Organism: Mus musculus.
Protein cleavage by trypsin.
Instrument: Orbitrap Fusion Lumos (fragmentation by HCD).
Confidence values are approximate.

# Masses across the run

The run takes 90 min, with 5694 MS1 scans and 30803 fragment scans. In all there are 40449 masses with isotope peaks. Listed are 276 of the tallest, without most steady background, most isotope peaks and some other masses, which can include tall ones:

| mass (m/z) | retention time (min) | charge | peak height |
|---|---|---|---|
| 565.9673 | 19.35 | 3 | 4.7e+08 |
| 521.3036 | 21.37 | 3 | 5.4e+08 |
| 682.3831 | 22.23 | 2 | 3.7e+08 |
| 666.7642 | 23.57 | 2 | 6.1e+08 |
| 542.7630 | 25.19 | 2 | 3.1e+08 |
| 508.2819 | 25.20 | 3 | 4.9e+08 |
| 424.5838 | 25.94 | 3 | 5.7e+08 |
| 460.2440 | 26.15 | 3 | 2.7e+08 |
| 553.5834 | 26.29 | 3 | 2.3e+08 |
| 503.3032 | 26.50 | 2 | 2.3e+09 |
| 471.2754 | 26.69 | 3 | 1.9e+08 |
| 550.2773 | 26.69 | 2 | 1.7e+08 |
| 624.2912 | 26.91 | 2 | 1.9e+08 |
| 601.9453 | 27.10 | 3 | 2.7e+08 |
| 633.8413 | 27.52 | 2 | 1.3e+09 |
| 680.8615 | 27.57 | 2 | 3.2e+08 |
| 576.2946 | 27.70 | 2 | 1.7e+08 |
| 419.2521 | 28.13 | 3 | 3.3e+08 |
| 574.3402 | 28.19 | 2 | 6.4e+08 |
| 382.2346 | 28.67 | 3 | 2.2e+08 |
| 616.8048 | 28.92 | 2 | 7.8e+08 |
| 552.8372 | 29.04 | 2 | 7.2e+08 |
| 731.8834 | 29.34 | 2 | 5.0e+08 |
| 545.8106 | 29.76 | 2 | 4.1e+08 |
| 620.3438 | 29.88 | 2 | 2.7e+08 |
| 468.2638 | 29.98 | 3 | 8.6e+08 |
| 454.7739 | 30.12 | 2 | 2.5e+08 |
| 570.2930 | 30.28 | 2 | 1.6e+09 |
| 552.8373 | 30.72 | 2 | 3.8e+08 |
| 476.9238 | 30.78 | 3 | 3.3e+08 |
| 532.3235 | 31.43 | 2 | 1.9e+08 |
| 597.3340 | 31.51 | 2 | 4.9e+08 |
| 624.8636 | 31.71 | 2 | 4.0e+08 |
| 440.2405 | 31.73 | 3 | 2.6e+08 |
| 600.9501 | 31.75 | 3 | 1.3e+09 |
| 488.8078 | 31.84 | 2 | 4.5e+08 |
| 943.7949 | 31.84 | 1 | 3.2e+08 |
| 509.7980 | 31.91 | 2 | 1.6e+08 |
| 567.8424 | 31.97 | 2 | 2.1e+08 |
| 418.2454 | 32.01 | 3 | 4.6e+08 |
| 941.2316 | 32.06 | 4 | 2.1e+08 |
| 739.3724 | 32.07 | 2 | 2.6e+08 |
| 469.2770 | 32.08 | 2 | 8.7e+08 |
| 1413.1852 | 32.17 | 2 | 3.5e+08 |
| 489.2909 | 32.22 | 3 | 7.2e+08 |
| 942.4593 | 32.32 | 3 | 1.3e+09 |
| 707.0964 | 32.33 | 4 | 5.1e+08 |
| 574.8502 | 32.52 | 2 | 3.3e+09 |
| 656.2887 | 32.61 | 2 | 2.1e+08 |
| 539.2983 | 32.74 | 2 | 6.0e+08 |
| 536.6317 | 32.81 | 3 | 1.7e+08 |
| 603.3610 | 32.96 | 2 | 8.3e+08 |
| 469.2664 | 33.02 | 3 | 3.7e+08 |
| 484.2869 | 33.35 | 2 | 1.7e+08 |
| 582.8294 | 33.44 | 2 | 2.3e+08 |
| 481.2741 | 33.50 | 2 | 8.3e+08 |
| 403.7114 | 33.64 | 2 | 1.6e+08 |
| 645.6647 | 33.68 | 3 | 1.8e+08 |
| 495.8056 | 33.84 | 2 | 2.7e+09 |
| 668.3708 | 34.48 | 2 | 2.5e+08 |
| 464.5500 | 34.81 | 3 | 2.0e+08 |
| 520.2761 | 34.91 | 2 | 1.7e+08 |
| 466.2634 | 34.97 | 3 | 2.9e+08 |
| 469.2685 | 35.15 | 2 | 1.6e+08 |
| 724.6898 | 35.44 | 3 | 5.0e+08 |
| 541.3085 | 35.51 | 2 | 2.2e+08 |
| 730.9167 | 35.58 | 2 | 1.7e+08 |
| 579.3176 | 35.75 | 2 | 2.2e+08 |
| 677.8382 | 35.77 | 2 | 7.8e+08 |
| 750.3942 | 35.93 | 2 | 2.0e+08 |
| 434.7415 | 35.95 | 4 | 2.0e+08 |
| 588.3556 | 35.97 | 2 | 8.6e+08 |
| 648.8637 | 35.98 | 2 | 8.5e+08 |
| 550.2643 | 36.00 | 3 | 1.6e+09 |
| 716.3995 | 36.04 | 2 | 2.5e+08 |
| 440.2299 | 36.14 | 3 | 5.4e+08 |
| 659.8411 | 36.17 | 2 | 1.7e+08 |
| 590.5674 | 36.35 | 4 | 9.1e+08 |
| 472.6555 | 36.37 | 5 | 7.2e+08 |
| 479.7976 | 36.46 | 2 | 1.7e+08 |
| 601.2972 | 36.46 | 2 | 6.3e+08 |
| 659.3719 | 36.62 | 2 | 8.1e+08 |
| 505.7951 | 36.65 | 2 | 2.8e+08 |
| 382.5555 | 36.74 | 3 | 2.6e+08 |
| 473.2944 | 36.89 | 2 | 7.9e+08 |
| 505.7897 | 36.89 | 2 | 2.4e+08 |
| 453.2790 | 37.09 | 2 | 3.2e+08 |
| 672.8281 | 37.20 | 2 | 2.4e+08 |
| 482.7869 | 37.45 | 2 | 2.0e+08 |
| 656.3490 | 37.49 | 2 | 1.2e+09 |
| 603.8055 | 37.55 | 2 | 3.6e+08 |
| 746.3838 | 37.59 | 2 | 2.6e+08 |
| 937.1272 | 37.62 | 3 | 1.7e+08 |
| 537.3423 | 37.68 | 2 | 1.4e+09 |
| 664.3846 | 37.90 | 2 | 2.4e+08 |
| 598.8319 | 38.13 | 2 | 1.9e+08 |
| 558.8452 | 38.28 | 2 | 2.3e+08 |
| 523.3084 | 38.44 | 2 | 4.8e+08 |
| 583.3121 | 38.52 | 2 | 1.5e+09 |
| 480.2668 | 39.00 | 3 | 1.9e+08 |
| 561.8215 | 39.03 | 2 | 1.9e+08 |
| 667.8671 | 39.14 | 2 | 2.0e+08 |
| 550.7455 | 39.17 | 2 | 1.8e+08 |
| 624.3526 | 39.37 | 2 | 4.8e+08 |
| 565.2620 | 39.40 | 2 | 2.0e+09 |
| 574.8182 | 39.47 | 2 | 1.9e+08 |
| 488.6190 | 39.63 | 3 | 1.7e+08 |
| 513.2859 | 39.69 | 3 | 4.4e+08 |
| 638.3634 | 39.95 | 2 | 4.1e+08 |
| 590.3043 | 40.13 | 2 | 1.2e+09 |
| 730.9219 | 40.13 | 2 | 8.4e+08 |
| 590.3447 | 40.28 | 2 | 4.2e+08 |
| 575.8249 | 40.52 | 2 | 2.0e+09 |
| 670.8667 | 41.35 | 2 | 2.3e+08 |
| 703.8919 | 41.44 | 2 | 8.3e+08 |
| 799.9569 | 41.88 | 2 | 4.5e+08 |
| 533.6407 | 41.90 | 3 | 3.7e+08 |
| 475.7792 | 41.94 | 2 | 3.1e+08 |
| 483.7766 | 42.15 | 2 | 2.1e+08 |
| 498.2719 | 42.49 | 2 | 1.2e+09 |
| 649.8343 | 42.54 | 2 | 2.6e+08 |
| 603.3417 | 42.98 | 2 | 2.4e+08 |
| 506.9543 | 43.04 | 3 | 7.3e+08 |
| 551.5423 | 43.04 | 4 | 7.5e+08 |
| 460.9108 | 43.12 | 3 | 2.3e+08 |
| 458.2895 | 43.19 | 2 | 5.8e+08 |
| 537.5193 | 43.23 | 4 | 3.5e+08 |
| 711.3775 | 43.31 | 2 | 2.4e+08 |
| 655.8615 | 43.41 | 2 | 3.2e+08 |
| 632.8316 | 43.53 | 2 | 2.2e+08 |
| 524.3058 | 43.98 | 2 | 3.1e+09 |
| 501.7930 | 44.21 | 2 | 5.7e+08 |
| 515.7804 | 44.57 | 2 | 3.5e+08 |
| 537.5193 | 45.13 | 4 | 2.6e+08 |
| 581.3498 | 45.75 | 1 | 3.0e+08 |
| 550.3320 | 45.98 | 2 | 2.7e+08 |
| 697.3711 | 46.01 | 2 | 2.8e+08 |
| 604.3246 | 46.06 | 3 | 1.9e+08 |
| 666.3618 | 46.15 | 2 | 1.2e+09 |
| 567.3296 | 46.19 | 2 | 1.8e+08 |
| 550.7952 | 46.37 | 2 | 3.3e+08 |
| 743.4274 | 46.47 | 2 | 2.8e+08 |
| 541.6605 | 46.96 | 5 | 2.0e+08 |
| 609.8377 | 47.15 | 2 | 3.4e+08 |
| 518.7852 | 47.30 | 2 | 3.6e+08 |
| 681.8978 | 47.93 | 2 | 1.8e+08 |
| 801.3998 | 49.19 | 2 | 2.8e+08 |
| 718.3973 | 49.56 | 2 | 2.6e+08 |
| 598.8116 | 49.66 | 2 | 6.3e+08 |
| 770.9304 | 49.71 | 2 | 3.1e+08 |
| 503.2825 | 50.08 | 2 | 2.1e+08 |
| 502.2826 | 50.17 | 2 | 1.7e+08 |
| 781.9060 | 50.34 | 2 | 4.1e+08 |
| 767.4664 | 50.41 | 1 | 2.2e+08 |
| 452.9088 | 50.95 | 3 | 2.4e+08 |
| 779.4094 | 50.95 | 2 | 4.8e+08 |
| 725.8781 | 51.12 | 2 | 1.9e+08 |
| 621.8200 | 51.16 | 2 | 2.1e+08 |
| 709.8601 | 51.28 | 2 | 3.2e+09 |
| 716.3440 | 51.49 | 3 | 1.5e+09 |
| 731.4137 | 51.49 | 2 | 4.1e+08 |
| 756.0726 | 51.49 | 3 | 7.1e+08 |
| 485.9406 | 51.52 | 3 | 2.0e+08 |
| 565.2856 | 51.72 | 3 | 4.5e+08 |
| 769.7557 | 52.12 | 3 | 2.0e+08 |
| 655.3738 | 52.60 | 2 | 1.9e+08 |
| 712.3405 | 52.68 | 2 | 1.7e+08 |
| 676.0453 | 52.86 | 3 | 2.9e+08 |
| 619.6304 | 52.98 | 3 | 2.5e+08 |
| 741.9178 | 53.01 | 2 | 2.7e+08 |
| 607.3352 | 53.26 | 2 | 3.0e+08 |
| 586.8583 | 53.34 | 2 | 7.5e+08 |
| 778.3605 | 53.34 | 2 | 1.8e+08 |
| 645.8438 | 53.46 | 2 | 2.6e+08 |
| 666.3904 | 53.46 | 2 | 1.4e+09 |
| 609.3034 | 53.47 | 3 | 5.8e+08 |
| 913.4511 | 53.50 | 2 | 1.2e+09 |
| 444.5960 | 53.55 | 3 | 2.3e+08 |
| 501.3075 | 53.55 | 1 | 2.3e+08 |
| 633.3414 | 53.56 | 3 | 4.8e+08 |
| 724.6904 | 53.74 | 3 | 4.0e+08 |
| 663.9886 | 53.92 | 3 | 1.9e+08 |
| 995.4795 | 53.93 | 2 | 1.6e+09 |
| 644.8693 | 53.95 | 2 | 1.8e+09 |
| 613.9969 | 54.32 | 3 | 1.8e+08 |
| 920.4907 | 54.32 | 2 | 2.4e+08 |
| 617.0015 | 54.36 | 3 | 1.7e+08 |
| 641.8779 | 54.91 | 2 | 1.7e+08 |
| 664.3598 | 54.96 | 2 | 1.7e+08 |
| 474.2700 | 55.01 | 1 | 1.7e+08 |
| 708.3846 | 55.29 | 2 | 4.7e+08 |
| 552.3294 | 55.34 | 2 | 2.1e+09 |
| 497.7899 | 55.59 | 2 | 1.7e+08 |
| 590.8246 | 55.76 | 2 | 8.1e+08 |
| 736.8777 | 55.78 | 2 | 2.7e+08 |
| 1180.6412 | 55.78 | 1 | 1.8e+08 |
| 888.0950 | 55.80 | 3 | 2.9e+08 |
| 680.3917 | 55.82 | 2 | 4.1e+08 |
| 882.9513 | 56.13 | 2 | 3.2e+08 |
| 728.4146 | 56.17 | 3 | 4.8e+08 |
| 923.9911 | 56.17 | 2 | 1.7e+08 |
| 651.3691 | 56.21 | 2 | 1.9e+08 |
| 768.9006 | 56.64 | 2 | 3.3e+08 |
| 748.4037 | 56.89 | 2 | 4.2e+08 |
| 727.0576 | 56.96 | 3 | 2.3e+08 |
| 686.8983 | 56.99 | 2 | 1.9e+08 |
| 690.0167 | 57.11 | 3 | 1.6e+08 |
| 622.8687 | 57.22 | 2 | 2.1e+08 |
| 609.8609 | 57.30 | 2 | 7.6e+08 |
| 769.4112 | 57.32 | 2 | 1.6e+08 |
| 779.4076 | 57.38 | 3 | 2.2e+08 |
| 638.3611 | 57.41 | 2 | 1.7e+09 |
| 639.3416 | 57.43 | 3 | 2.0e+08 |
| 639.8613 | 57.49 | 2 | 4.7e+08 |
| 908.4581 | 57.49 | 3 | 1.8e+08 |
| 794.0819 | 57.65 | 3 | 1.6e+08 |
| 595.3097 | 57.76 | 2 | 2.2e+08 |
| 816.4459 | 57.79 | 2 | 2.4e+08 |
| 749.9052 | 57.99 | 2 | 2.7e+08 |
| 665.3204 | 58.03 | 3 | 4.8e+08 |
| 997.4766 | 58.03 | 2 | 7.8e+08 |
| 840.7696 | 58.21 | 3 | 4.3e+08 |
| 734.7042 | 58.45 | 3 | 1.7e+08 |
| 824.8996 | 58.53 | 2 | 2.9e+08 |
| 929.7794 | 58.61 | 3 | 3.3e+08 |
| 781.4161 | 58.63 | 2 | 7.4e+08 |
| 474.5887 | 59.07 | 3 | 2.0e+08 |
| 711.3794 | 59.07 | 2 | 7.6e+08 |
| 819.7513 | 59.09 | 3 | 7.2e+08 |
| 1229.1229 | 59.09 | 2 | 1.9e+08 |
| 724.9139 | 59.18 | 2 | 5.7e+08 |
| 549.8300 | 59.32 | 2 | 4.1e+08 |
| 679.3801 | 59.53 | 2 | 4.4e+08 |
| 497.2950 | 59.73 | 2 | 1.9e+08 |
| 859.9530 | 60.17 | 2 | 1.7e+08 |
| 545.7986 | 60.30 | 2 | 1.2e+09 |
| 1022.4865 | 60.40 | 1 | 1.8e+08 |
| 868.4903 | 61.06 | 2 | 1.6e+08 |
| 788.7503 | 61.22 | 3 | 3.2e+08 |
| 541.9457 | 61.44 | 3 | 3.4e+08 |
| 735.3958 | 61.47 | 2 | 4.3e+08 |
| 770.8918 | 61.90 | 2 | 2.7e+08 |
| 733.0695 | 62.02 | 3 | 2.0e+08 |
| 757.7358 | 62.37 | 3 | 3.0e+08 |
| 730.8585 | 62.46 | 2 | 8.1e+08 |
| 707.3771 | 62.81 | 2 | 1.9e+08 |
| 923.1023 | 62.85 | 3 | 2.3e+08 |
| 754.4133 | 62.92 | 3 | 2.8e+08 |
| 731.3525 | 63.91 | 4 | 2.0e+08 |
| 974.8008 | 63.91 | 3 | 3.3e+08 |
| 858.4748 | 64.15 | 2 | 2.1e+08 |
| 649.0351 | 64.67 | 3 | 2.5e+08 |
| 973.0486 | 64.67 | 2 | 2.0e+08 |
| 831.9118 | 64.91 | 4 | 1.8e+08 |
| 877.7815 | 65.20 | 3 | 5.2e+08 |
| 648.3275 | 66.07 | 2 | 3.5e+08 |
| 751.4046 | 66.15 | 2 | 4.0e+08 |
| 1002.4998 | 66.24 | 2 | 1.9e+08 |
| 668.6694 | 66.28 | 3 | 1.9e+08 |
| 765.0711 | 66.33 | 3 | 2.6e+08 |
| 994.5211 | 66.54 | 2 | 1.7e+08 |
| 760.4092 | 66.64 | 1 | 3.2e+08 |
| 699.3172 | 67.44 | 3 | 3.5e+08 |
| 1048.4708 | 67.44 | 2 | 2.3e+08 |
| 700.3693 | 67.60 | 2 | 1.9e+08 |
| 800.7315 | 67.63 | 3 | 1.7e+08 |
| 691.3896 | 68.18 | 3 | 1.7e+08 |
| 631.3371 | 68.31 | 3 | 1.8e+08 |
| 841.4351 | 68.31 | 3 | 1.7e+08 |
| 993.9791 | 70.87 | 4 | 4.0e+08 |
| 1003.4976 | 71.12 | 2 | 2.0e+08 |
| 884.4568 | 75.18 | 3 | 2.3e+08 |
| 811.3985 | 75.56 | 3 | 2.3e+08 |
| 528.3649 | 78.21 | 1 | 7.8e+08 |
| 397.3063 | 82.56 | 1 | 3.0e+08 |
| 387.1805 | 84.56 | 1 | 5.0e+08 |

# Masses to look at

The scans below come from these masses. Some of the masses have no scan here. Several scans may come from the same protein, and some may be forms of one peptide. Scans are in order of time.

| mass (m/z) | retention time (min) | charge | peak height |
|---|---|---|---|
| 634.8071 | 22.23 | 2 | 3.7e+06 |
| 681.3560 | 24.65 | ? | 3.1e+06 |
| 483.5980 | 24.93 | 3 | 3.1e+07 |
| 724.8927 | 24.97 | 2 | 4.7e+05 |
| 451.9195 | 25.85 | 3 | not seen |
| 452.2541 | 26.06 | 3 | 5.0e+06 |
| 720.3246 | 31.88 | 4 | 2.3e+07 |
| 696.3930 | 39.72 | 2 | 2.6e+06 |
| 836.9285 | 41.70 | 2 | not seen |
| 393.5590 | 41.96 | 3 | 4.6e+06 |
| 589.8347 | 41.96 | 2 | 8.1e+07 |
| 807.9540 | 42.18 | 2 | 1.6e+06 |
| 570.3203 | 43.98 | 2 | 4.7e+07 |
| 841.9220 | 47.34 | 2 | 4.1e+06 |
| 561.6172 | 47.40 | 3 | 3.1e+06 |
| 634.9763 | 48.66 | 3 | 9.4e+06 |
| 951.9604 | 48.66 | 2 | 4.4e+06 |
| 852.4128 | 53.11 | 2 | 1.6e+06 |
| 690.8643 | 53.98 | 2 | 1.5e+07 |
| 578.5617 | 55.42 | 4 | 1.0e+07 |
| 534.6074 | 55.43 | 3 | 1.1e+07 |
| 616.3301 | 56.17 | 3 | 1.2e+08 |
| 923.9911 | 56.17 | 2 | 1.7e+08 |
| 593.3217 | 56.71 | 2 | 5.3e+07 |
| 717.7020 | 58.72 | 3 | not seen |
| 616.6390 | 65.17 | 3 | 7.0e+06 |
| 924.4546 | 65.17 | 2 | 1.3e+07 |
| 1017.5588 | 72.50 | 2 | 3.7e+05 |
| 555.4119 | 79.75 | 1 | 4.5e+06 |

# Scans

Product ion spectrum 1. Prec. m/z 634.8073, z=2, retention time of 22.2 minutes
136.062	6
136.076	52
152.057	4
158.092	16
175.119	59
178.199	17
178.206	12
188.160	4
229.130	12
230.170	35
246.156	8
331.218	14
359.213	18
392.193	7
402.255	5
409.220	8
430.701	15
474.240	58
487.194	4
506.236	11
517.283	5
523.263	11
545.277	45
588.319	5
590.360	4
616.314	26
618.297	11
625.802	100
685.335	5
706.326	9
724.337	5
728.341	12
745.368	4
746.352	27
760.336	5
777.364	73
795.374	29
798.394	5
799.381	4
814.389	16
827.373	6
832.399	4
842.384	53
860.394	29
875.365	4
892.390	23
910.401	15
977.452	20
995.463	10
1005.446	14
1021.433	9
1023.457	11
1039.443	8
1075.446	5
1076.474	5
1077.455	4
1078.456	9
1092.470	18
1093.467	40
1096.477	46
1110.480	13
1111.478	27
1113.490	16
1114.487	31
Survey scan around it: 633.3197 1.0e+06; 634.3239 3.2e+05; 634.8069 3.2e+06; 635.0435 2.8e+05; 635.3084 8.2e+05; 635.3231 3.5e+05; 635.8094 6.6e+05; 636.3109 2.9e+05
Fragment ions: y1 at 175.119; y2 at 246.156; y3 at 409.220; b1 at 359.213; b2 at 474.240; b3 at 545.277; b4 at 616.314; b7 at 1023.457; y1-NH3 at 158.092; y2-NH3 at 229.130; y3-NH3 at 392.193; y4-H2O at 506.236; b7-H2O at 1005.446; b8-H2O at 1076.474; a1 at 331.218; a3 at 517.283; a4 at 588.319; p-H2O++ at 625.802; imm. Y at 136.076; tag ion at 230.170
Putative peptide: (tmt)-EDAAEDYAR
Confidence: fairly confident
Source protein: 6-phosphogluconolactonase (Pgls, Q9CQ60)

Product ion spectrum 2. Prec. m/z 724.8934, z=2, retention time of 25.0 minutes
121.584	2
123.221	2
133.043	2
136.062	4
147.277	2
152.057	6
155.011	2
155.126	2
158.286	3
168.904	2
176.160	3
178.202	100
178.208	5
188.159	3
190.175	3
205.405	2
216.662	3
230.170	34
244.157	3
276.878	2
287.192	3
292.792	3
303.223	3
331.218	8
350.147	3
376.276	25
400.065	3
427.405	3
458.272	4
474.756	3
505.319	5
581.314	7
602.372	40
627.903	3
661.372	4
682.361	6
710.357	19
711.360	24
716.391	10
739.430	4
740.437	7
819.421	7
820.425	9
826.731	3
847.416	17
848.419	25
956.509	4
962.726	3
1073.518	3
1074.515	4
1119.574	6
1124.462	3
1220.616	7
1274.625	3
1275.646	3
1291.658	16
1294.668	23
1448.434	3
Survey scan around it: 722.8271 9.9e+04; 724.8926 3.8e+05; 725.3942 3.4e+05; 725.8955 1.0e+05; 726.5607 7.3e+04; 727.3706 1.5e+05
Fragment ions: y1 at 376.276; y2 at 505.319; y3 at 602.372; y4 at 739.430; b1 at 331.218; b3 at 581.314; b4 at 710.357; b5 at 847.416; b7 at 1073.518; a1 at 303.223; a4 at 682.361; a5 at 819.421; tag ion at 230.170; b7 isotope at 1074.515
Putative peptide: (tmt)-TYSEHPEK(tmt)
Confidence: confident
Source protein: Ceruloplasmin (Cp, Q61147)

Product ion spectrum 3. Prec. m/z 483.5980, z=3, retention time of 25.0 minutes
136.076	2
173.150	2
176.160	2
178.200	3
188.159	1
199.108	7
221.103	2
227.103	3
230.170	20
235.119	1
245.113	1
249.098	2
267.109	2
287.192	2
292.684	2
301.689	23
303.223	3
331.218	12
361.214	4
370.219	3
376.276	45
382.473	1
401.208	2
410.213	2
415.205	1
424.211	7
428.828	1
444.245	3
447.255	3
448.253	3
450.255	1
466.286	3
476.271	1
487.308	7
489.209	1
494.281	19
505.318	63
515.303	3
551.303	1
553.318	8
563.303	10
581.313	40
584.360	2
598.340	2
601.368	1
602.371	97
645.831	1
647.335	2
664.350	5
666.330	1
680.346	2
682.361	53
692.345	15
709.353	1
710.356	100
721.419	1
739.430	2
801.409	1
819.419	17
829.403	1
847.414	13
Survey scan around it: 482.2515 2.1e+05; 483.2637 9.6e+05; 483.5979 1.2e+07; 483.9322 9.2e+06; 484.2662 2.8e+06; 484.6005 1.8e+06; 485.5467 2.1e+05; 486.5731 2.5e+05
Same neutral mass as scan 2, at another charge and at about the same time. Recurring here: that scan's b1, b3, b4, b5, y1, y2, y3 and y4.
Fragment ions: y1 at 376.276; y2 at 505.318; y3 at 602.371; y3++ at 301.689; y4 at 739.430; y4++ at 370.219; b1 at 331.218; b2 at 494.281; b3 at 581.313; b4 at 710.356; b5 at 847.414; b5++ at 424.211; y2-H2O at 487.308; y3-H2O at 584.360; y3-H2O++ at 292.684; y4-H2O at 721.419; y4-H2O++ at 361.214; b2-H2O at 476.271; b3-H2O at 563.303; b4-H2O at 692.345; b5-H2O at 829.403; b5-H2O++ at 415.205; a1 at 303.223; a2 at 466.286; a3 at 553.318; a4 at 682.361; a5 at 819.419; internal PE-CO at 199.108; internal PE at 227.103; internal HP at 235.119; internal EH-H2O at 249.098; internal EH at 267.109; imm. Y at 136.076; tag ion at 230.170
Putative peptide: (tmt)-TYSEHPEK(tmt)
Confidence: confident
Source protein: Ceruloplasmin (Cp, Q61147)

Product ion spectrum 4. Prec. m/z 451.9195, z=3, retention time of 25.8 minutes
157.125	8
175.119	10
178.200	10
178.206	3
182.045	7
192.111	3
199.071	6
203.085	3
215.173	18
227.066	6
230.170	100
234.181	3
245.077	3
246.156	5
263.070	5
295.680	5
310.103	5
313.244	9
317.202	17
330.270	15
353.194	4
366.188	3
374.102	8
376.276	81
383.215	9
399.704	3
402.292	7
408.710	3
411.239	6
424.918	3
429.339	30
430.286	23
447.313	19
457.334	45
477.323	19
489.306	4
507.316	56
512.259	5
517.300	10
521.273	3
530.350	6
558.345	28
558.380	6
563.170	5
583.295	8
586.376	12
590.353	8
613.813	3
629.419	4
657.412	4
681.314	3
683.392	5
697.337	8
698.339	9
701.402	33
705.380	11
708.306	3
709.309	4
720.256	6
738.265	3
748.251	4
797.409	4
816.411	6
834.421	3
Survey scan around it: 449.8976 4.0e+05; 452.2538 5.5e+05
Fragment ions: y1 at 175.119; y2 at 246.156; y3 at 383.215; y3++ at 192.111; y4 at 512.259; y5 at 583.295; y6 at 697.337; b1 at 317.202; b2 at 430.286; b3 at 558.345; b4 at 657.412; y3-NH3 at 366.188; a2 at 402.292; a3 at 530.350; a4 at 629.419; tag ion at 230.170
Putative peptide: (tmt)-SLQVNAEHAR
Confidence: confident
Source protein: Apolipoprotein B-100 (Apob, E9Q414)

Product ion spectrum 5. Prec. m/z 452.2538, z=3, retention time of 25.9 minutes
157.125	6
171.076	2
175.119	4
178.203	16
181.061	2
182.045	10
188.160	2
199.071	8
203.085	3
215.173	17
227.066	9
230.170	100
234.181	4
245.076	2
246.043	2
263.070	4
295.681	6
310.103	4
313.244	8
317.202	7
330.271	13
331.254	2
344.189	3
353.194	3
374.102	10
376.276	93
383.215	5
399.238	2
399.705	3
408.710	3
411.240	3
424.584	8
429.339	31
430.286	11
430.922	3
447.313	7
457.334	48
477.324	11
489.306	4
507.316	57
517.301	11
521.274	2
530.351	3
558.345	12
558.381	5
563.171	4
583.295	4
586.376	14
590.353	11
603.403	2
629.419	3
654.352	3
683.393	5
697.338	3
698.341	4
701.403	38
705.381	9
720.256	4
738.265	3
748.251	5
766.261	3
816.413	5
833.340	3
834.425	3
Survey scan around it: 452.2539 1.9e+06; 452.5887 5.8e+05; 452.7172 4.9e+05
Fragment ions: y1 at 175.119; y3 at 383.215; y5 at 583.295; y6 at 697.338; b1 at 317.202; b2 at 430.286; b3 at 558.345; a3 at 530.351; tag ion at 230.170; y6 isotope at 698.341
Putative peptide: (tmt)-SLQVNAEHAR at M+1
Confidence: leaning
Source protein: Apolipoprotein B-100 (Apob, E9Q414), if the peptide is right

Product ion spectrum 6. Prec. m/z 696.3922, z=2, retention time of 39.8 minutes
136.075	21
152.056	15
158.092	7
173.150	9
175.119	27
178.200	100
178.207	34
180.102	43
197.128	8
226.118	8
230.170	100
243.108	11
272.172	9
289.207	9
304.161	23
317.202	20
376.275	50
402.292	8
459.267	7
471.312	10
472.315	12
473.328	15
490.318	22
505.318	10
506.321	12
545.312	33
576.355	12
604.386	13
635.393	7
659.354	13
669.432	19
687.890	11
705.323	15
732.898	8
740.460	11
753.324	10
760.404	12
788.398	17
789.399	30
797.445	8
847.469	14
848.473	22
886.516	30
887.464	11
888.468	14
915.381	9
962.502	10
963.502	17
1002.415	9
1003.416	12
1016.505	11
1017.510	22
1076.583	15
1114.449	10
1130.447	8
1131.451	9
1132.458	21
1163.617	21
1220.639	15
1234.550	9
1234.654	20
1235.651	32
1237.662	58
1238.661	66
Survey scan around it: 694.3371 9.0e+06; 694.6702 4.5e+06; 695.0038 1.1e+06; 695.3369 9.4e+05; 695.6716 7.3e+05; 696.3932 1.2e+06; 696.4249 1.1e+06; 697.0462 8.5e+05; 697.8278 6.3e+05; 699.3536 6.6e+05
Fragment ions: y1 at 376.275; y2 at 505.318; y3 at 604.386; y5 at 847.469; y6 at 962.502; b1 at 317.202; b3 at 545.312; b4 at 659.354; b5 at 788.398; b6 at 887.464; b7 at 1016.505; a1 at 289.207; a2 at 402.292; a5 at 760.404; tag ion at 230.170
Putative peptide: (tmt)-SLDNEVEK(tmt)
Confidence: confident
Source protein: Nostrin (Nostrin, Q6WKZ7)

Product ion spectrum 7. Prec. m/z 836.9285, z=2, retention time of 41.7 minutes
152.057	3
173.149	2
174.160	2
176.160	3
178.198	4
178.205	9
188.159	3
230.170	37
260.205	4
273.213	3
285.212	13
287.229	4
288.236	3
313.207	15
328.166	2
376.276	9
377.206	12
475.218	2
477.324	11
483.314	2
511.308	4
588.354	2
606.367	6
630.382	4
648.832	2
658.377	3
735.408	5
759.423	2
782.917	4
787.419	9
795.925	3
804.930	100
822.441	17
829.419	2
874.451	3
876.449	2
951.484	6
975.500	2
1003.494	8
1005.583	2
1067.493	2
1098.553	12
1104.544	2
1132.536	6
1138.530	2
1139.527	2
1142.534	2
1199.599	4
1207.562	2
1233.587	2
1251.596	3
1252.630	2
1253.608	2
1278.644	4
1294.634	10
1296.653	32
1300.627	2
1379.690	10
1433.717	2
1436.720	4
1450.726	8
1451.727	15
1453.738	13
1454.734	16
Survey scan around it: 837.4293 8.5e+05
Fragment ions: y1 at 376.276; y2 at 477.324; y3 at 606.367; y4 at 735.408; y5 at 822.441; y6 at 951.484; y7 at 1098.553; y8 at 1199.599; y9 at 1296.653; y9++ at 648.832; b1 at 377.206; b7 at 1067.493; y3-H2O at 588.354; y9-H2O at 1278.644; b3-CH4SO at 511.308; b4-CH4SO at 658.377; b5-CH4SO at 787.419; b6-CH4SO at 874.451; b7-CH4SO at 1003.494; b8-CH4SO at 1132.536; b9-CH4SO at 1233.587; p-CH4SO++ at 804.930; internal PTFE at 475.218; tag ion at 230.170
Putative peptide: (tmt)-M(ox)PTFESEETK(tmt)
Confidence: confident
Source protein: Striatin-3 (Strn3, Q9ERG2)

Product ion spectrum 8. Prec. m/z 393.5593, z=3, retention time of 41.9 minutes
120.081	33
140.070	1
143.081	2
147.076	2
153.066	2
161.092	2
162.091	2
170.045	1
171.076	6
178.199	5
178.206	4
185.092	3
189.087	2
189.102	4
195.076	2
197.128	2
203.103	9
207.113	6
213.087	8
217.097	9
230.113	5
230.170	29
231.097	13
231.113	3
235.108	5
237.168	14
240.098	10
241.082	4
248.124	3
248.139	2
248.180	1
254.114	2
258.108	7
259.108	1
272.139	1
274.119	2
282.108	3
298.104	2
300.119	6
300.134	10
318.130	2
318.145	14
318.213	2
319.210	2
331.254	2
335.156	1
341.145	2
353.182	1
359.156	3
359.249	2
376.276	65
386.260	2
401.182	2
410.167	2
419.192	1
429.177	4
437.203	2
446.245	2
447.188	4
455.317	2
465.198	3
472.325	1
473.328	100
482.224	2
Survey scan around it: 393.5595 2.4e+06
Fragment ions: y1 at 376.276; y2 at 473.328; y2++ at 237.168; b2 at 235.108; b4 at 465.198; y1-NH3 at 359.249; y2-H2O at 455.317; b2-H2O at 217.097; b3-H2O at 318.145; b4-H2O at 447.188; a2 at 207.113; a4 at 437.203; internal ST-CO at 161.092; internal ST-H2O at 171.076; internal ST at 189.087; internal TE-CO at 203.103; internal TE-H2O at 213.087; internal EQ-CO at 230.113; internal TE at 231.097; internal EQ-H2O at 240.098; internal EQ at 258.108; internal STE-H2O at 300.119; internal STE at 318.130; internal TEQ-H2O at 341.145; internal TEQ at 359.156; imm. F at 120.081; tag ion at 230.170
Putative peptide: FSTEQLPK(tmt)
Confidence: fairly confident
Source protein: Transcription factor A, mitochondrial (Tfam, P40630)

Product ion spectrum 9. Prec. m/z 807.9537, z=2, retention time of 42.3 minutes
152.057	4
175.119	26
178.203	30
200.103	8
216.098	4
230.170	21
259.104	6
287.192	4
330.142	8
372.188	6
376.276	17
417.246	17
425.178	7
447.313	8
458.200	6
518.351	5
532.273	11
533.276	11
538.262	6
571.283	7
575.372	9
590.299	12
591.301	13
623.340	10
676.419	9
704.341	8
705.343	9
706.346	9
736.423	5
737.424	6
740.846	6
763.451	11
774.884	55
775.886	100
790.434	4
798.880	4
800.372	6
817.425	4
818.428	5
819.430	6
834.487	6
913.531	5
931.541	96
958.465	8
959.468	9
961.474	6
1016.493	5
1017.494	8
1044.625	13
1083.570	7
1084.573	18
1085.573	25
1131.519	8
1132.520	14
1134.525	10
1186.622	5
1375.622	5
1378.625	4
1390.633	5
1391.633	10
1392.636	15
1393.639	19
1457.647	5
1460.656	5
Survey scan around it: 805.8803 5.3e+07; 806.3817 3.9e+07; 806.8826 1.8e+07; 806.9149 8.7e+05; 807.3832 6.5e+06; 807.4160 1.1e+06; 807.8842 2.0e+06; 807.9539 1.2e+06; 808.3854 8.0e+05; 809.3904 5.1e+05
Fragment ions: -
Putative peptide: unassigned

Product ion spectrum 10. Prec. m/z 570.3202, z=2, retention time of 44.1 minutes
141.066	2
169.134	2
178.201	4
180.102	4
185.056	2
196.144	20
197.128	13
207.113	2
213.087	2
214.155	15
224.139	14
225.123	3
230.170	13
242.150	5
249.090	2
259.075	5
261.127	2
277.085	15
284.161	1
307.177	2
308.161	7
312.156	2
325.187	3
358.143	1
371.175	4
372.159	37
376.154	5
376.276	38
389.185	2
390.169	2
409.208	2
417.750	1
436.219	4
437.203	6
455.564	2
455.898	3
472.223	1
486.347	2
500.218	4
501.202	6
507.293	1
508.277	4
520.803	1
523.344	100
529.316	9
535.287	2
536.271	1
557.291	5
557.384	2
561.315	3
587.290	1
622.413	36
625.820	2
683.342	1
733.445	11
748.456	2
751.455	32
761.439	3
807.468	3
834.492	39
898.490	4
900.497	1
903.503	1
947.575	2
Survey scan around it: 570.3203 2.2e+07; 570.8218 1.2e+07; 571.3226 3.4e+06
Fragment ions: y1 at 376.276; y2 at 523.344; y3 at 622.413; y4 at 751.455; y5 at 898.490; b2 at 242.150; b3 at 389.185; y4-H2O at 733.445; y5-CH4SO at 834.492; y6-CH4SO at 947.575; b2-H2O at 224.139; b2-NH3 at 225.123; b3-CH4SO at 325.187; b3-H2O at 371.175; b3-NH3 at 372.159; b4-H2O at 500.218; b4-NH3 at 501.202; a2 at 214.155; p-H2O++ at 561.315; internal M(ox)E-CO at 249.090; internal M(ox)E-H2O at 259.075; internal LM(ox) at 261.127; internal M(ox)E at 277.085; internal M(ox)EV-H2O at 358.143; internal M(ox)EV at 376.154; internal LM(ox)E at 390.169; tag ion at 230.170
Putative peptide: QLM(ox)EVFK(tmt)
Confidence: confident
Source protein: Antithrombin-III (Serpinc1, P32261)

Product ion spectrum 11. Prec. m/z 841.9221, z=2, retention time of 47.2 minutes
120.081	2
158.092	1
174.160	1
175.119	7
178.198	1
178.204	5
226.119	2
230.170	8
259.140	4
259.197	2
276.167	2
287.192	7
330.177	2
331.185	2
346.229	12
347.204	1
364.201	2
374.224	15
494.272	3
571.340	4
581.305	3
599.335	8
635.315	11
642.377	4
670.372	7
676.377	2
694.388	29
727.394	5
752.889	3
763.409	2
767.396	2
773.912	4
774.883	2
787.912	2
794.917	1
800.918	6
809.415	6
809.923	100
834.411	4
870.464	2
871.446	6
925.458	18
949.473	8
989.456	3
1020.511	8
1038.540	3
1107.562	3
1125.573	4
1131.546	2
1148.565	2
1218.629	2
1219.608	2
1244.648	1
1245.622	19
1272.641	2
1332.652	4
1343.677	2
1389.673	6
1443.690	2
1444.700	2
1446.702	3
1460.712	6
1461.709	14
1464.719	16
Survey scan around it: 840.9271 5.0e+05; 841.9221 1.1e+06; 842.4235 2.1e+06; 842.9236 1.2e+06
Fragment ions: y1 at 175.119; y2 at 276.167; y3 at 347.204; y4 at 494.272; y5 at 581.305; y6 at 694.388; y7 at 809.415; b1 at 287.192; b2 at 374.224; b4 at 599.335; b5 at 670.372; b6 at 727.394; b8 at 989.456; y1-NH3 at 158.092; y2-NH3 at 259.140; y3-NH3 at 330.177; y6-H2O at 676.377; y9-CH4SO at 949.473; y10-CH4SO at 1020.511; y11-CH4SO at 1148.565; y12-CH4SO at 1245.622; y13-CH4SO at 1332.652; b8-CH4SO at 925.458; b9-CH4SO at 1038.540; b10-CH4SO at 1125.573; b11-CH4SO at 1272.641; b12-CH4SO at 1343.677; b12-H2O at 1389.673; a1 at 259.197; a2 at 346.229; a4 at 571.340; a5 at 642.377; p-CH4SO++ at 809.923; imm. F at 120.081; tag ion at 230.170
Putative peptide: (tmt)-GSPQAGM(ox)DLSFATR
Confidence: confident
Source protein: Beta-1-syntrophin (Sntb1, Q99L88)

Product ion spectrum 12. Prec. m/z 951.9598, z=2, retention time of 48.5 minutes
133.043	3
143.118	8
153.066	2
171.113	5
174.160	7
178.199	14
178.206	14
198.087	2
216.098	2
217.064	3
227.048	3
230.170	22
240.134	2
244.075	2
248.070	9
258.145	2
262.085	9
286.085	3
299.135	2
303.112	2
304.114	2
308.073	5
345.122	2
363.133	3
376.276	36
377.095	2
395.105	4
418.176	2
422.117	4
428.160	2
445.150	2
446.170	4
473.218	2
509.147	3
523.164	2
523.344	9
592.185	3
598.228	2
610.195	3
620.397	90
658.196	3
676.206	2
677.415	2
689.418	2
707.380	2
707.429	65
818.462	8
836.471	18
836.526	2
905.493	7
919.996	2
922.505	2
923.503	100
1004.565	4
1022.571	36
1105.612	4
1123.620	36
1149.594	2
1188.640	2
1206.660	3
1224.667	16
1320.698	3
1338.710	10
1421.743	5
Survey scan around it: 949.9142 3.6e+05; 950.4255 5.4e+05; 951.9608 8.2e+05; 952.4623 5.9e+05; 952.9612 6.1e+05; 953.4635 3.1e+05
Fragment ions: y1 at 376.276; y2 at 523.344; y3 at 620.397; y4 at 707.429; y5 at 836.471; y6 at 923.503; y7 at 1022.571; y8 at 1123.620; y9 at 1224.667; y10 at 1338.710; b2 at 171.113; b3 at 258.145; b4 at 418.176; y4-H2O at 689.418; y5-H2O at 818.462; y6-H2O at 905.493; y7-H2O at 1004.565; y8-H2O at 1105.612; y9-H2O at 1206.660; y10-H2O at 1320.698; y11-CH4SO at 1421.743; b3-H2O at 240.134; a2 at 143.118; internal NT-H2O at 198.087; internal NT at 216.098; internal SC(cam) at 248.070; internal M(ox)N at 262.085; internal SES at 304.114; internal C(cam)M(ox) at 308.073; internal M(ox)NT-H2O at 345.122; internal M(ox)NT at 363.133; internal SC(cam)M(ox)-H2O at 377.095; internal SC(cam)M(ox) at 395.105; internal C(cam)M(ox)N at 422.117; internal SC(cam)M(ox)N at 509.147; internal C(cam)M(ox)NT at 523.164; imm. C(cam) at 133.043; tag ion at 230.170
Putative peptide: GISC(cam)M(ox)NTTVSESPFK(tmt)
Confidence: confident
Source protein: Inorganic pyrophosphatase (Ppa1, Q9D819)

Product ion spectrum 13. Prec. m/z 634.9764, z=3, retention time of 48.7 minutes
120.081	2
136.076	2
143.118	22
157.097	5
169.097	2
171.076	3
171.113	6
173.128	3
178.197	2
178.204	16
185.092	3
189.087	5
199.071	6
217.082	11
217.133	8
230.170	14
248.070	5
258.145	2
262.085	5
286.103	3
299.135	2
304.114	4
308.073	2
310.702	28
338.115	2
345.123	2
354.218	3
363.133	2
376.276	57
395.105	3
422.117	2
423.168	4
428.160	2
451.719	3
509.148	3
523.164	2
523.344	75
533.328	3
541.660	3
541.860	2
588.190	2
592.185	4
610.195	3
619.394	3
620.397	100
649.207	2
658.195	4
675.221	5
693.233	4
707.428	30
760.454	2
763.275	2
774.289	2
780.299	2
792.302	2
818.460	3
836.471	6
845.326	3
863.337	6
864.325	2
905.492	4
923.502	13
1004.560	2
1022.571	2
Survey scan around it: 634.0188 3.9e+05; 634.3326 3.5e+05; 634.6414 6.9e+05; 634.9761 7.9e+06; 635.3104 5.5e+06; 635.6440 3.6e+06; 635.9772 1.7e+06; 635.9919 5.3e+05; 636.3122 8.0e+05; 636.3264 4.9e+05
Same neutral mass as scan 12, at another charge and at about the same time. Shared peaks include scan 12's b3, y1, y2, y3, y4, y5, y6 and y7.
Fragment ions: y1 at 376.276; y2 at 523.344; y3 at 620.397; y3++ at 310.702; y4 at 707.428; y4++ at 354.218; y5 at 836.471; y6 at 923.502; y7 at 1022.571; b2 at 171.113; b3 at 258.145; b7 at 780.299; y5-H2O at 818.460; y6-H2O at 905.492; y7-H2O at 1004.560; b7-NH3 at 763.275; b8-H2O at 863.337; b8-NH3 at 864.325; a2 at 143.118; internal SP-CO at 157.097; internal SP at 185.092; internal SE-CO at 189.087; internal SE-H2O at 199.071; internal SE at 217.082; internal SC(cam) at 248.070; internal M(ox)N at 262.085; internal SES-H2O at 286.103; internal SES at 304.114; internal C(cam)M(ox) at 308.073; internal M(ox)NT-H2O at 345.123; internal M(ox)NT at 363.133; internal SC(cam)M(ox) at 395.105; internal C(cam)M(ox)N at 422.117; internal SC(cam)M(ox)N at 509.148; internal C(cam)M(ox)NT at 523.164; imm. F at 120.081; tag ion at 230.170
Putative peptide: GISC(cam)M(ox)NTTVSESPFK(tmt)
Confidence: confident
Source protein: Inorganic pyrophosphatase (Ppa1, Q9D819)

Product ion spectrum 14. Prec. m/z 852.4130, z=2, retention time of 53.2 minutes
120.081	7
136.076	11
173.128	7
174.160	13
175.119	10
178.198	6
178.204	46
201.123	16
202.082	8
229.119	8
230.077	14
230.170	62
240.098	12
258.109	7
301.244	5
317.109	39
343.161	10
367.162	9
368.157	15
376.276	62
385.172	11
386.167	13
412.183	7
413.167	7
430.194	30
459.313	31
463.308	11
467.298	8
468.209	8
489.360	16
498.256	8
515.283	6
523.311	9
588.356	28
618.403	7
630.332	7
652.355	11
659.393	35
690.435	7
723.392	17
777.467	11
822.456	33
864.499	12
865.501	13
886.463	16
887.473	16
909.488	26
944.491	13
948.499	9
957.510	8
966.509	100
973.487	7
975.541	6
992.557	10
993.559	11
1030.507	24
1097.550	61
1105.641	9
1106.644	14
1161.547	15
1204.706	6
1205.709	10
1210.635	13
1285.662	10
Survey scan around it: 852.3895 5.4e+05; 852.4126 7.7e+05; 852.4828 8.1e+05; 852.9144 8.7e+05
Fragment ions: y1 at 376.276; y2 at 523.311; y3 at 652.355; y4 at 723.392; y5 at 886.463; y6 at 973.487; y7 at 1030.507; y8 at 1161.547; b2 at 201.123; b4 at 430.194; y2-CH4SO at 459.313; y3-CH4SO at 588.356; y4-CH4SO at 659.393; y5-CH4SO at 822.456; y6-CH4SO at 909.488; y7-CH4SO at 966.509; y8-CH4SO at 1097.550; y9-CH4SO at 1210.635; b4-H2O at 412.183; b4-NH3 at 413.167; a2 at 173.128; internal SND at 317.109; internal NDL at 343.161; imm. Y at 136.076; tag ion at 230.170; y5 isotope at 887.473
Putative peptide: LSNDLMGSYAEM(ox)K(tmt)
Confidence: confident
Source protein: Apolipoprotein B-100 (Apob, E9Q414)

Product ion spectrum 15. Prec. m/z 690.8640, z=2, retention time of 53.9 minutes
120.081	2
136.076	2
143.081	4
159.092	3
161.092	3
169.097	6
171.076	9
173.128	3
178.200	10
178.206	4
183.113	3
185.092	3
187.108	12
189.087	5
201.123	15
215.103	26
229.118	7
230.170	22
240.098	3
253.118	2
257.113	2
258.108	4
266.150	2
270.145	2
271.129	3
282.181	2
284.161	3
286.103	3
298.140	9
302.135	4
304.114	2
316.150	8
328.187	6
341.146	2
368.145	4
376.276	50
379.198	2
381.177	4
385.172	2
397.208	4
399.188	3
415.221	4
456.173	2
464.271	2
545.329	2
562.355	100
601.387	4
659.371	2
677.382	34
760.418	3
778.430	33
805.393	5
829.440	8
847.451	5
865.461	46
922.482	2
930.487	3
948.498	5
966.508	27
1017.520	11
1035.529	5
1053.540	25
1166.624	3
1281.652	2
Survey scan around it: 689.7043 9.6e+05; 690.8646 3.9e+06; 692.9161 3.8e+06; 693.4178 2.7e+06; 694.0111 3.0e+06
Fragment ions: y1 at 376.276; y2 at 562.355; y3 at 677.382; y4 at 778.430; y5 at 865.461; y6 at 966.508; y7 at 1053.540; y8 at 1166.624; y9 at 1281.652; b2 at 215.103; b3 at 328.187; b4 at 415.221; y2-NH3 at 545.329; y3-H2O at 659.371; y4-H2O at 760.418; y5-H2O at 847.451; y6-H2O at 948.498; y7-H2O at 1035.529; b4-H2O at 397.208; a2 at 187.108; internal ST-CO at 161.092; internal ST-H2O at 171.076; internal LS-CO at 173.128; internal LS-H2O at 183.113; internal ST at 189.087; internal LS at 201.123; internal DL at 229.118; internal STD-H2O at 286.103; internal DLS-H2O at 298.140; internal STD at 304.114; internal DLS at 316.150; imm. W at 159.092; tag ion at 230.170
Putative peptide: VDLSTSTDWK(tmt)
Confidence: confident
Source protein: ADP-ribose glycohydrolase MACROD1 (Macrod1, Q922B1)

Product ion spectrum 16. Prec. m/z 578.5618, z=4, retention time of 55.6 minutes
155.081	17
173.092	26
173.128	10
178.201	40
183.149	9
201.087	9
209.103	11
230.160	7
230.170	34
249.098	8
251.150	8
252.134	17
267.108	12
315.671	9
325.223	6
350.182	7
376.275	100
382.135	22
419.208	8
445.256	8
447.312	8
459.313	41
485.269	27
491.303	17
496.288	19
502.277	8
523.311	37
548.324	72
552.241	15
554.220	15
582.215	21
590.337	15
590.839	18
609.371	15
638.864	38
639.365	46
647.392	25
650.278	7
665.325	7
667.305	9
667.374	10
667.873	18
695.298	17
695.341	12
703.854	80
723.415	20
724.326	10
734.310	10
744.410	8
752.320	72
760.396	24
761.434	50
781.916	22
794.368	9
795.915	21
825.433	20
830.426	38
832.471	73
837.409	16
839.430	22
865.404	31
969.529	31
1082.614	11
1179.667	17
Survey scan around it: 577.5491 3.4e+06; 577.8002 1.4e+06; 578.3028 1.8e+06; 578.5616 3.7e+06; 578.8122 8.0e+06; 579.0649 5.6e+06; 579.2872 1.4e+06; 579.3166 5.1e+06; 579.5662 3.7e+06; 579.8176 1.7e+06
Fragment ions: y1 at 376.275; y2 at 491.303; y3 at 548.324; y4 at 647.392; y5 at 761.434; y6 at 832.471; y7 at 969.529; y7++ at 485.269; y8 at 1082.614; y9 at 1179.667; y9++ at 590.337; y10++ at 638.864; y11++ at 667.374; y11+++ at 445.256; b2 at 201.087; b5 at 582.215; b6 at 695.298; b7 at 752.320; b8 at 865.404; y5-NH3 at 744.410; b7-H2O at 734.310; a2 at 173.092; a5 at 554.220; a6 at 667.305; a7 at 724.326; a8 at 837.409; internal GP at 155.081; internal HA at 209.103; internal EH-H2O at 249.098; internal HL at 251.150; internal GPP at 252.134; internal EH at 267.108; internal DEH at 382.135; tag ion at 230.170; y9++ isotope at 590.839; y10++ isotope at 639.365
Putative peptide: AEDEHLGILGPPIHANVGDK(tmt)
Confidence: confident
Source protein: Ceruloplasmin (Cp, Q61147)

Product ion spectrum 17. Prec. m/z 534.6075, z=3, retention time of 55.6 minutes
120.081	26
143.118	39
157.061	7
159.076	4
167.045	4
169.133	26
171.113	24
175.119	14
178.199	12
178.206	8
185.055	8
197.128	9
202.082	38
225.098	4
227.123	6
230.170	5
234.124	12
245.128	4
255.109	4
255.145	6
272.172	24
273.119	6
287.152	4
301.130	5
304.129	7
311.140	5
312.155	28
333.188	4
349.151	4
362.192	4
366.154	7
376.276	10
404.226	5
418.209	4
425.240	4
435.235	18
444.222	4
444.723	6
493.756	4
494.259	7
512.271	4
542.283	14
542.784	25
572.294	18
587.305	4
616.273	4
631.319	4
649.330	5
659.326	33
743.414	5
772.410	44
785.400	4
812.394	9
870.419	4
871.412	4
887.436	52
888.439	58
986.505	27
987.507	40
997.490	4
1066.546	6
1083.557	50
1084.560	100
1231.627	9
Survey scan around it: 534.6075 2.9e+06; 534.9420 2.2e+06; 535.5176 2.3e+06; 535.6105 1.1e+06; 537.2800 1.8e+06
Fragment ions: y1 at 175.119; y2 at 272.172; y3 at 435.235; y4 at 572.294; y5 at 659.326; y6 at 772.410; y7 at 887.436; y7++ at 444.222; y8 at 986.505; y8++ at 493.756; y9 at 1083.557; y9++ at 542.283; b2 at 171.113; y2-NH3 at 255.145; y3-NH3 at 418.209; b8-H2O at 812.394; a2 at 143.118; internal AS at 159.076; internal PV-CO at 169.133; internal PV at 197.128; internal SN at 202.082; internal SH at 225.098; internal FP at 245.128; internal ASN-H2O at 255.109; internal ASN at 273.119; internal HY at 301.130; internal PVD at 312.155; internal SNF at 349.151; internal PVDL at 425.240; internal PVDLS at 512.271; internal PVDLSH at 649.330; imm. F at 120.081; y7 isotope at 888.439
Putative peptide: VASNFPVDLSHYPR
Confidence: confident
Source protein: Apolipoprotein B-100 (Apob, E9Q414)

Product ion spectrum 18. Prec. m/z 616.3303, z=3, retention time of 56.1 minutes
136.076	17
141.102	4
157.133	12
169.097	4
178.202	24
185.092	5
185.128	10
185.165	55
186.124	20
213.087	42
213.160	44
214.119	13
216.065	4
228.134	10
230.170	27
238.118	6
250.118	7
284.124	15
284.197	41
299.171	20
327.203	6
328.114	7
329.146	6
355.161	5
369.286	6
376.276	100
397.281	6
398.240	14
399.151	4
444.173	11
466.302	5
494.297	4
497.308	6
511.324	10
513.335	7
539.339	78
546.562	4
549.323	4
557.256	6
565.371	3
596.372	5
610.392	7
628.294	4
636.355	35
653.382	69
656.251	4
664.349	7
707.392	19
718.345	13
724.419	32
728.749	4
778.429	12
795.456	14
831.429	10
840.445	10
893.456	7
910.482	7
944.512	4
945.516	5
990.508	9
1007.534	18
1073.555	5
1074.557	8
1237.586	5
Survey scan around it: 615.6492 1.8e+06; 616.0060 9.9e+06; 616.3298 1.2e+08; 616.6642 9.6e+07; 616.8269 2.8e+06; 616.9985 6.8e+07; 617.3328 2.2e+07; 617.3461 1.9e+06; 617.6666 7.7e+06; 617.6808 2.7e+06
Fragment ions: y1 at 376.276; y2 at 539.339; y3 at 653.382; y4 at 724.419; y5 at 795.456; y6 at 910.482; y7 at 1007.534; y9 at 1237.586; b2 at 213.160; b3 at 284.197; b4 at 397.281; b5 at 511.324; b6 at 610.392; b8 at 840.445; y3-NH3 at 636.355; y4-NH3 at 707.392; y5-NH3 at 778.429; y6-NH3 at 893.456; y7-NH3 at 990.508; b5-NH3 at 494.297; a2 at 185.165; a4 at 369.286; internal IA-CO at 157.133; internal DP-CO at 185.092; internal IA at 185.128; internal NV-CO at 186.124; internal DP at 213.087; internal NV at 214.119; internal IN at 228.134; internal PDA at 284.124; internal AIN at 299.171; internal INV at 327.203; internal DDP at 328.114; internal NVD at 329.146; internal PDAA at 355.161; internal AINV at 398.240; internal DPDA at 399.151; internal NVDD at 444.173; imm. Y at 136.076; tag ion at 230.170
Putative peptide: VIAINVDDPDAANYK(tmt)
Confidence: confident
Source protein: Inorganic pyrophosphatase (Ppa1, Q9D819)

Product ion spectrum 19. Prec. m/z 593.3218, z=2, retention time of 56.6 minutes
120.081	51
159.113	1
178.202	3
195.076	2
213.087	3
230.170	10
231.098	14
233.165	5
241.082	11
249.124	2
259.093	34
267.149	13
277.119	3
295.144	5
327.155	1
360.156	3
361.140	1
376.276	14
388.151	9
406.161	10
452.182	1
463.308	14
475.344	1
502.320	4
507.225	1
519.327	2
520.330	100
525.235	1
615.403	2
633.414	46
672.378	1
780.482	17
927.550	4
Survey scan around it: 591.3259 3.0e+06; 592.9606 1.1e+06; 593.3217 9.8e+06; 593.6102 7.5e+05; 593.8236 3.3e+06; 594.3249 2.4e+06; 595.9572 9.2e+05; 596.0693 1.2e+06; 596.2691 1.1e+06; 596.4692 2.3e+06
Fragment ions: y1 at 376.276; y2 at 463.308; y3 at 520.330; y4 at 633.414; y5 at 780.482; y6 at 927.550; b2 at 259.093; b3 at 406.161; y3-H2O at 502.320; y4-H2O at 615.403; b2-H2O at 241.082; b3-H2O at 388.151; a2 at 231.098; internal EF-CO at 249.124; internal FF-CO at 267.149; internal EF at 277.119; internal FF at 295.144; imm. F at 120.081; tag ion at 230.170
Putative peptide: EEFFIGSK(tmt)
Confidence: confident
Source protein: Ceruloplasmin (Cp, Q61147)

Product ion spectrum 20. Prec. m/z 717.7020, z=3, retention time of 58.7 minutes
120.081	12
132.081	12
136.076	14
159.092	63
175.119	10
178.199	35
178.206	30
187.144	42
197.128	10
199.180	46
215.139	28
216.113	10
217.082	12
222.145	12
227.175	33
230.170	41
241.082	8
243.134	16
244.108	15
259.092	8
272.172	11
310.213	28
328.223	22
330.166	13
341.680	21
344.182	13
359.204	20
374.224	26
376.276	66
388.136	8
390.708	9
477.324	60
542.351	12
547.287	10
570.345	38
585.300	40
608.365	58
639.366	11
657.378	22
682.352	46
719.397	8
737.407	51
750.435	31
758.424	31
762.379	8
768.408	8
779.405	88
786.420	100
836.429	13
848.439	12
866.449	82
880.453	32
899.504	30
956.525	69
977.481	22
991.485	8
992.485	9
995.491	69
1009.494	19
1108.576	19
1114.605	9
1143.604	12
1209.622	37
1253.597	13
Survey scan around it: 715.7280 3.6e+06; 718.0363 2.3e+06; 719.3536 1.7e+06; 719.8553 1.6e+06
Fragment ions: y1 at 175.119; y2 at 272.172; y3 at 359.204; y5 at 585.300; y6 at 682.352; y6++ at 341.680; y7 at 779.405; y8 at 880.453; y9 at 1009.494; b2 at 374.224; b4 at 570.345; b5 at 657.378; b6 at 786.420; b7 at 899.504; b8 at 956.525; y7-NH3 at 762.379; y9-H2O at 991.485; b5-H2O at 639.366; b6-H2O at 768.408; a4 at 542.351; a6 at 758.424; internal SEI at 330.166; imm. W at 159.092; tag ion at 230.170; y9-H2O isotope at 992.485
Putative peptide: (tmt)-GSPVSEIGWETPPPESPR
Confidence: confident
Source protein: Beta-1-syntrophin (Sntb1, Q99L88)

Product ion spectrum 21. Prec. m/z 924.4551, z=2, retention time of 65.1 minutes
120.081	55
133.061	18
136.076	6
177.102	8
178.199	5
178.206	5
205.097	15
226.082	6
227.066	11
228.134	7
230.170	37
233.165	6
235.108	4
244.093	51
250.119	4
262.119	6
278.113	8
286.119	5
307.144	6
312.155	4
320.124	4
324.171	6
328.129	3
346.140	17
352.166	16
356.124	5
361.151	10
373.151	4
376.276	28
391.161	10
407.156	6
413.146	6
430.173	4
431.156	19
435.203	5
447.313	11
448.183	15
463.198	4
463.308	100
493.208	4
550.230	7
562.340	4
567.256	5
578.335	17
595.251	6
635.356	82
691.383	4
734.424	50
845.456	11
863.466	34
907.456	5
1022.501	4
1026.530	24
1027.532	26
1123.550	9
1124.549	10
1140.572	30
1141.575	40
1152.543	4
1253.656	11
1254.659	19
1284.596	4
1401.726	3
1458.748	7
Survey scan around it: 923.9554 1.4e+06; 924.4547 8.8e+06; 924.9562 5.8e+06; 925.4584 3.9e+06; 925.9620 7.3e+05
Fragment ions: y1 at 376.276; y2 at 463.308; y3 at 578.335; y4 at 635.356; y5 at 734.424; y6 at 863.466; y7 at 1026.530; y8 at 1140.572; y9 at 1253.656; b2 at 244.093; b3 at 391.161; b4 at 448.183; b5 at 595.251; y6-H2O at 845.456; y8-NH3 at 1123.550; b2-H2O at 226.082; b2-NH3 at 227.066; b3-H2O at 373.151; b4-H2O at 430.173; b4-NH3 at 431.156; a5 at 567.256; internal FG-CO at 177.102; internal FG at 205.097; internal IN at 228.134; internal NY-CO at 250.119; internal NY at 278.113; internal FGF at 352.166; internal NYE at 407.156; imm. F at 120.081; imm. Y at 136.076; tag ion at 230.170; y7 isotope at 1027.532; y8-NH3 isotope at 1124.549; y8 isotope at 1141.575
Putative peptide: DQFGFINYEVGDSK(tmt)
Confidence: confident
Source protein: Cold shock domain-containing protein E1 (Csde1, Q91W50)

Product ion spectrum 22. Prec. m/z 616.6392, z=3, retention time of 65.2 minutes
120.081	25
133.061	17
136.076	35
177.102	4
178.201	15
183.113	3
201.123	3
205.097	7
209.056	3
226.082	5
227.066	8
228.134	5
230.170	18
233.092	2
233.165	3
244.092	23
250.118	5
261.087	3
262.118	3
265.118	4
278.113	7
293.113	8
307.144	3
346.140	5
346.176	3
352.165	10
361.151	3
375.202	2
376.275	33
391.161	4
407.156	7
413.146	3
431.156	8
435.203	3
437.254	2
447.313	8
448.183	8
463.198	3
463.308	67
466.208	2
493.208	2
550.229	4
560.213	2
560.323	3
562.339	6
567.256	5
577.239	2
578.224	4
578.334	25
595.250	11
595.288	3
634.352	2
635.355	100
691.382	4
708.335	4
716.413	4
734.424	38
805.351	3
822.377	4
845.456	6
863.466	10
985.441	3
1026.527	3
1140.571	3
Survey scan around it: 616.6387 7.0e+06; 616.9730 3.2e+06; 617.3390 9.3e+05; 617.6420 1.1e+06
Same neutral mass as scan 21, in a different charge state and at about the same time. Recurring here: that scan's y1, y2, y3, y4, y5, y6, y7 and y8.
Fragment ions: y1 at 376.275; y2 at 463.308; y3 at 578.334; y4 at 635.355; y5 at 734.424; y6 at 863.466; y7 at 1026.527; y8 at 1140.571; b2 at 244.092; b3 at 391.161; b4 at 448.183; b5 at 595.250; b6 at 708.335; b7 at 822.377; b8 at 985.441; y3-H2O at 560.323; y5-H2O at 716.413; y6-H2O at 845.456; b2-H2O at 226.082; b2-NH3 at 227.066; b4-NH3 at 431.156; b5-H2O at 577.239; b5-NH3 at 578.224; b7-NH3 at 805.351; a5 at 567.256; internal FG-CO at 177.102; internal FG at 205.097; internal IN at 228.134; internal NY-CO at 250.118; internal YE-CO at 265.118; internal NY at 278.113; internal YE at 293.113; internal FGF at 352.165; internal FIN at 375.202; internal NYE at 407.156; imm. F at 120.081; imm. Y at 136.076; tag ion at 230.170
Putative peptide: DQFGFINYEVGDSK(tmt)
Confidence: confident
Source protein: Cold shock domain-containing protein E1 (Csde1, Q91W50)

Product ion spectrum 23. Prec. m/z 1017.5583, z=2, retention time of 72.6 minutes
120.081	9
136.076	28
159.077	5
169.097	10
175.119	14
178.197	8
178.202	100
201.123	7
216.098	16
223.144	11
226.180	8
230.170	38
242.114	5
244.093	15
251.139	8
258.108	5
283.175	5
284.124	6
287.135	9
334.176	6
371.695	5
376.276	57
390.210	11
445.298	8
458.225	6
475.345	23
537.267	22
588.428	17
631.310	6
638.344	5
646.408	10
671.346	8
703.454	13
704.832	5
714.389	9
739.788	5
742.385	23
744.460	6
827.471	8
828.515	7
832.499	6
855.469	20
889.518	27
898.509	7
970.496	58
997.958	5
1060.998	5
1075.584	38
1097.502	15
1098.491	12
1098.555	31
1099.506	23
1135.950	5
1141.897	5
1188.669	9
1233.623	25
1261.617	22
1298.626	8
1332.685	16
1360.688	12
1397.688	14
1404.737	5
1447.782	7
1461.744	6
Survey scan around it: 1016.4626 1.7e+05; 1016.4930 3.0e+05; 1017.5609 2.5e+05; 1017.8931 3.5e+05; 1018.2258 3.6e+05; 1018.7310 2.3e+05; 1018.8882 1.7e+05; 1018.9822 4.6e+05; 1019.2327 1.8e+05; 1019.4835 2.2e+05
Fragment ions: y1 at 376.276; y2 at 475.345; y3 at 588.428; b2 at 216.098; b4 at 458.225; b8 at 970.496; tag ion at 230.170
Putative peptide: NTIEELNRLTDM(ox)LVK(tmt)
Confidence: leaning
Source protein: Apolipoprotein B-100 (Apob, E9Q414), if the peptide is right

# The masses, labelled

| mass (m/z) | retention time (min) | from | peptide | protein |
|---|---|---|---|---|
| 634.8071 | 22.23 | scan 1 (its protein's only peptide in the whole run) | (tmt)-EDAAEDYAR | Pgls (rests on one peptide) |
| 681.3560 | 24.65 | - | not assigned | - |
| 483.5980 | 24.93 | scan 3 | (tmt)-TYSEHPEK(tmt) | Cp |
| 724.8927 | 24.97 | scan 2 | (tmt)-TYSEHPEK(tmt) | Cp |
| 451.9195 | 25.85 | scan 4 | (tmt)-SLQVNAEHAR | Apob |
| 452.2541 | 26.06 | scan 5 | (tmt)-SLQVNAEHAR at M+1 (uncertain) | Apob, if the peptide is right |
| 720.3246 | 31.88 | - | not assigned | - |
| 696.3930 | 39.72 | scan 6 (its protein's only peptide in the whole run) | (tmt)-SLDNEVEK(tmt) | Nostrin (rests on one peptide) |
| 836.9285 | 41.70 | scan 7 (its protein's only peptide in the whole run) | (tmt)-M(ox)PTFESEETK(tmt) | Strn3 (rests on one peptide) |
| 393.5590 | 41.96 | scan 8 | FSTEQLPK(tmt) | Tfam |
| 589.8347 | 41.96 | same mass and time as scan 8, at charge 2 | FSTEQLPK(tmt) | Tfam |
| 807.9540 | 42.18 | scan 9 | not assigned | - |
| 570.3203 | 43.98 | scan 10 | QLM(ox)EVFK(tmt) | Serpinc1 |
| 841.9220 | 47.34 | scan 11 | (tmt)-GSPQAGM(ox)DLSFATR | Sntb1 |
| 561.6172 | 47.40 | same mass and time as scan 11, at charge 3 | (tmt)-GSPQAGM(ox)DLSFATR | Sntb1 |
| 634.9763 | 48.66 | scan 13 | GISC(cam)M(ox)NTTVSESPFK(tmt) | Ppa1 |
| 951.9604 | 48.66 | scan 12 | GISC(cam)M(ox)NTTVSESPFK(tmt) | Ppa1 |
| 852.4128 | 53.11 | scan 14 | LSNDLMGSYAEM(ox)K(tmt) | Apob |
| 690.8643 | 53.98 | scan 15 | VDLSTSTDWK(tmt) | Macrod1 |
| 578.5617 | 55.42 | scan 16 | AEDEHLGILGPPIHANVGDK(tmt) | Cp |
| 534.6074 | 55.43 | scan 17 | VASNFPVDLSHYPR | Apob |
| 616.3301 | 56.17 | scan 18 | VIAINVDDPDAANYK(tmt) | Ppa1 |
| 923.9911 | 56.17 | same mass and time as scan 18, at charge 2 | VIAINVDDPDAANYK(tmt) | Ppa1 |
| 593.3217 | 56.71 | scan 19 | EEFFIGSK(tmt) | Cp |
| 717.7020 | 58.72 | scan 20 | (tmt)-GSPVSEIGWETPPPESPR | Sntb1 |
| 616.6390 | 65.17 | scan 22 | DQFGFINYEVGDSK(tmt) | Csde1 |
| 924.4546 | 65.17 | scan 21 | DQFGFINYEVGDSK(tmt) | Csde1 |
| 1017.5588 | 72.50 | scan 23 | NTIEELNRLTDM(ox)LVK(tmt) (uncertain) | Apob, if the peptide is right |
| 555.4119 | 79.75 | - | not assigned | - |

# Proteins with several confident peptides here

- Scans 2, 3, 16 and 19: 3 peptides of Ceruloplasmin (Cp, Q61147). These scans cover residues 766-773, 795-814 and 932-939 of its 1061 residues.
- Scans 4, 14 and 17: 3 peptides of Apolipoprotein B-100 (Apob, E9Q414). These scans cover residues 1189-1202, 1738-1750 and 4065-4074 of its 4505 residues. Scans 5 and 23 may belong here too.
- Scans 11 and 20: 2 peptides of Beta-1-syntrophin (Sntb1, Q99L88). These scans cover residues 203-220 and 387-400 of its 537 residues.
- Scans 12, 13 and 18: 2 peptides of Inorganic pyrophosphatase (Ppa1, Q9D819). These scans cover residues 156-170 and 239-253 of its 289 residues.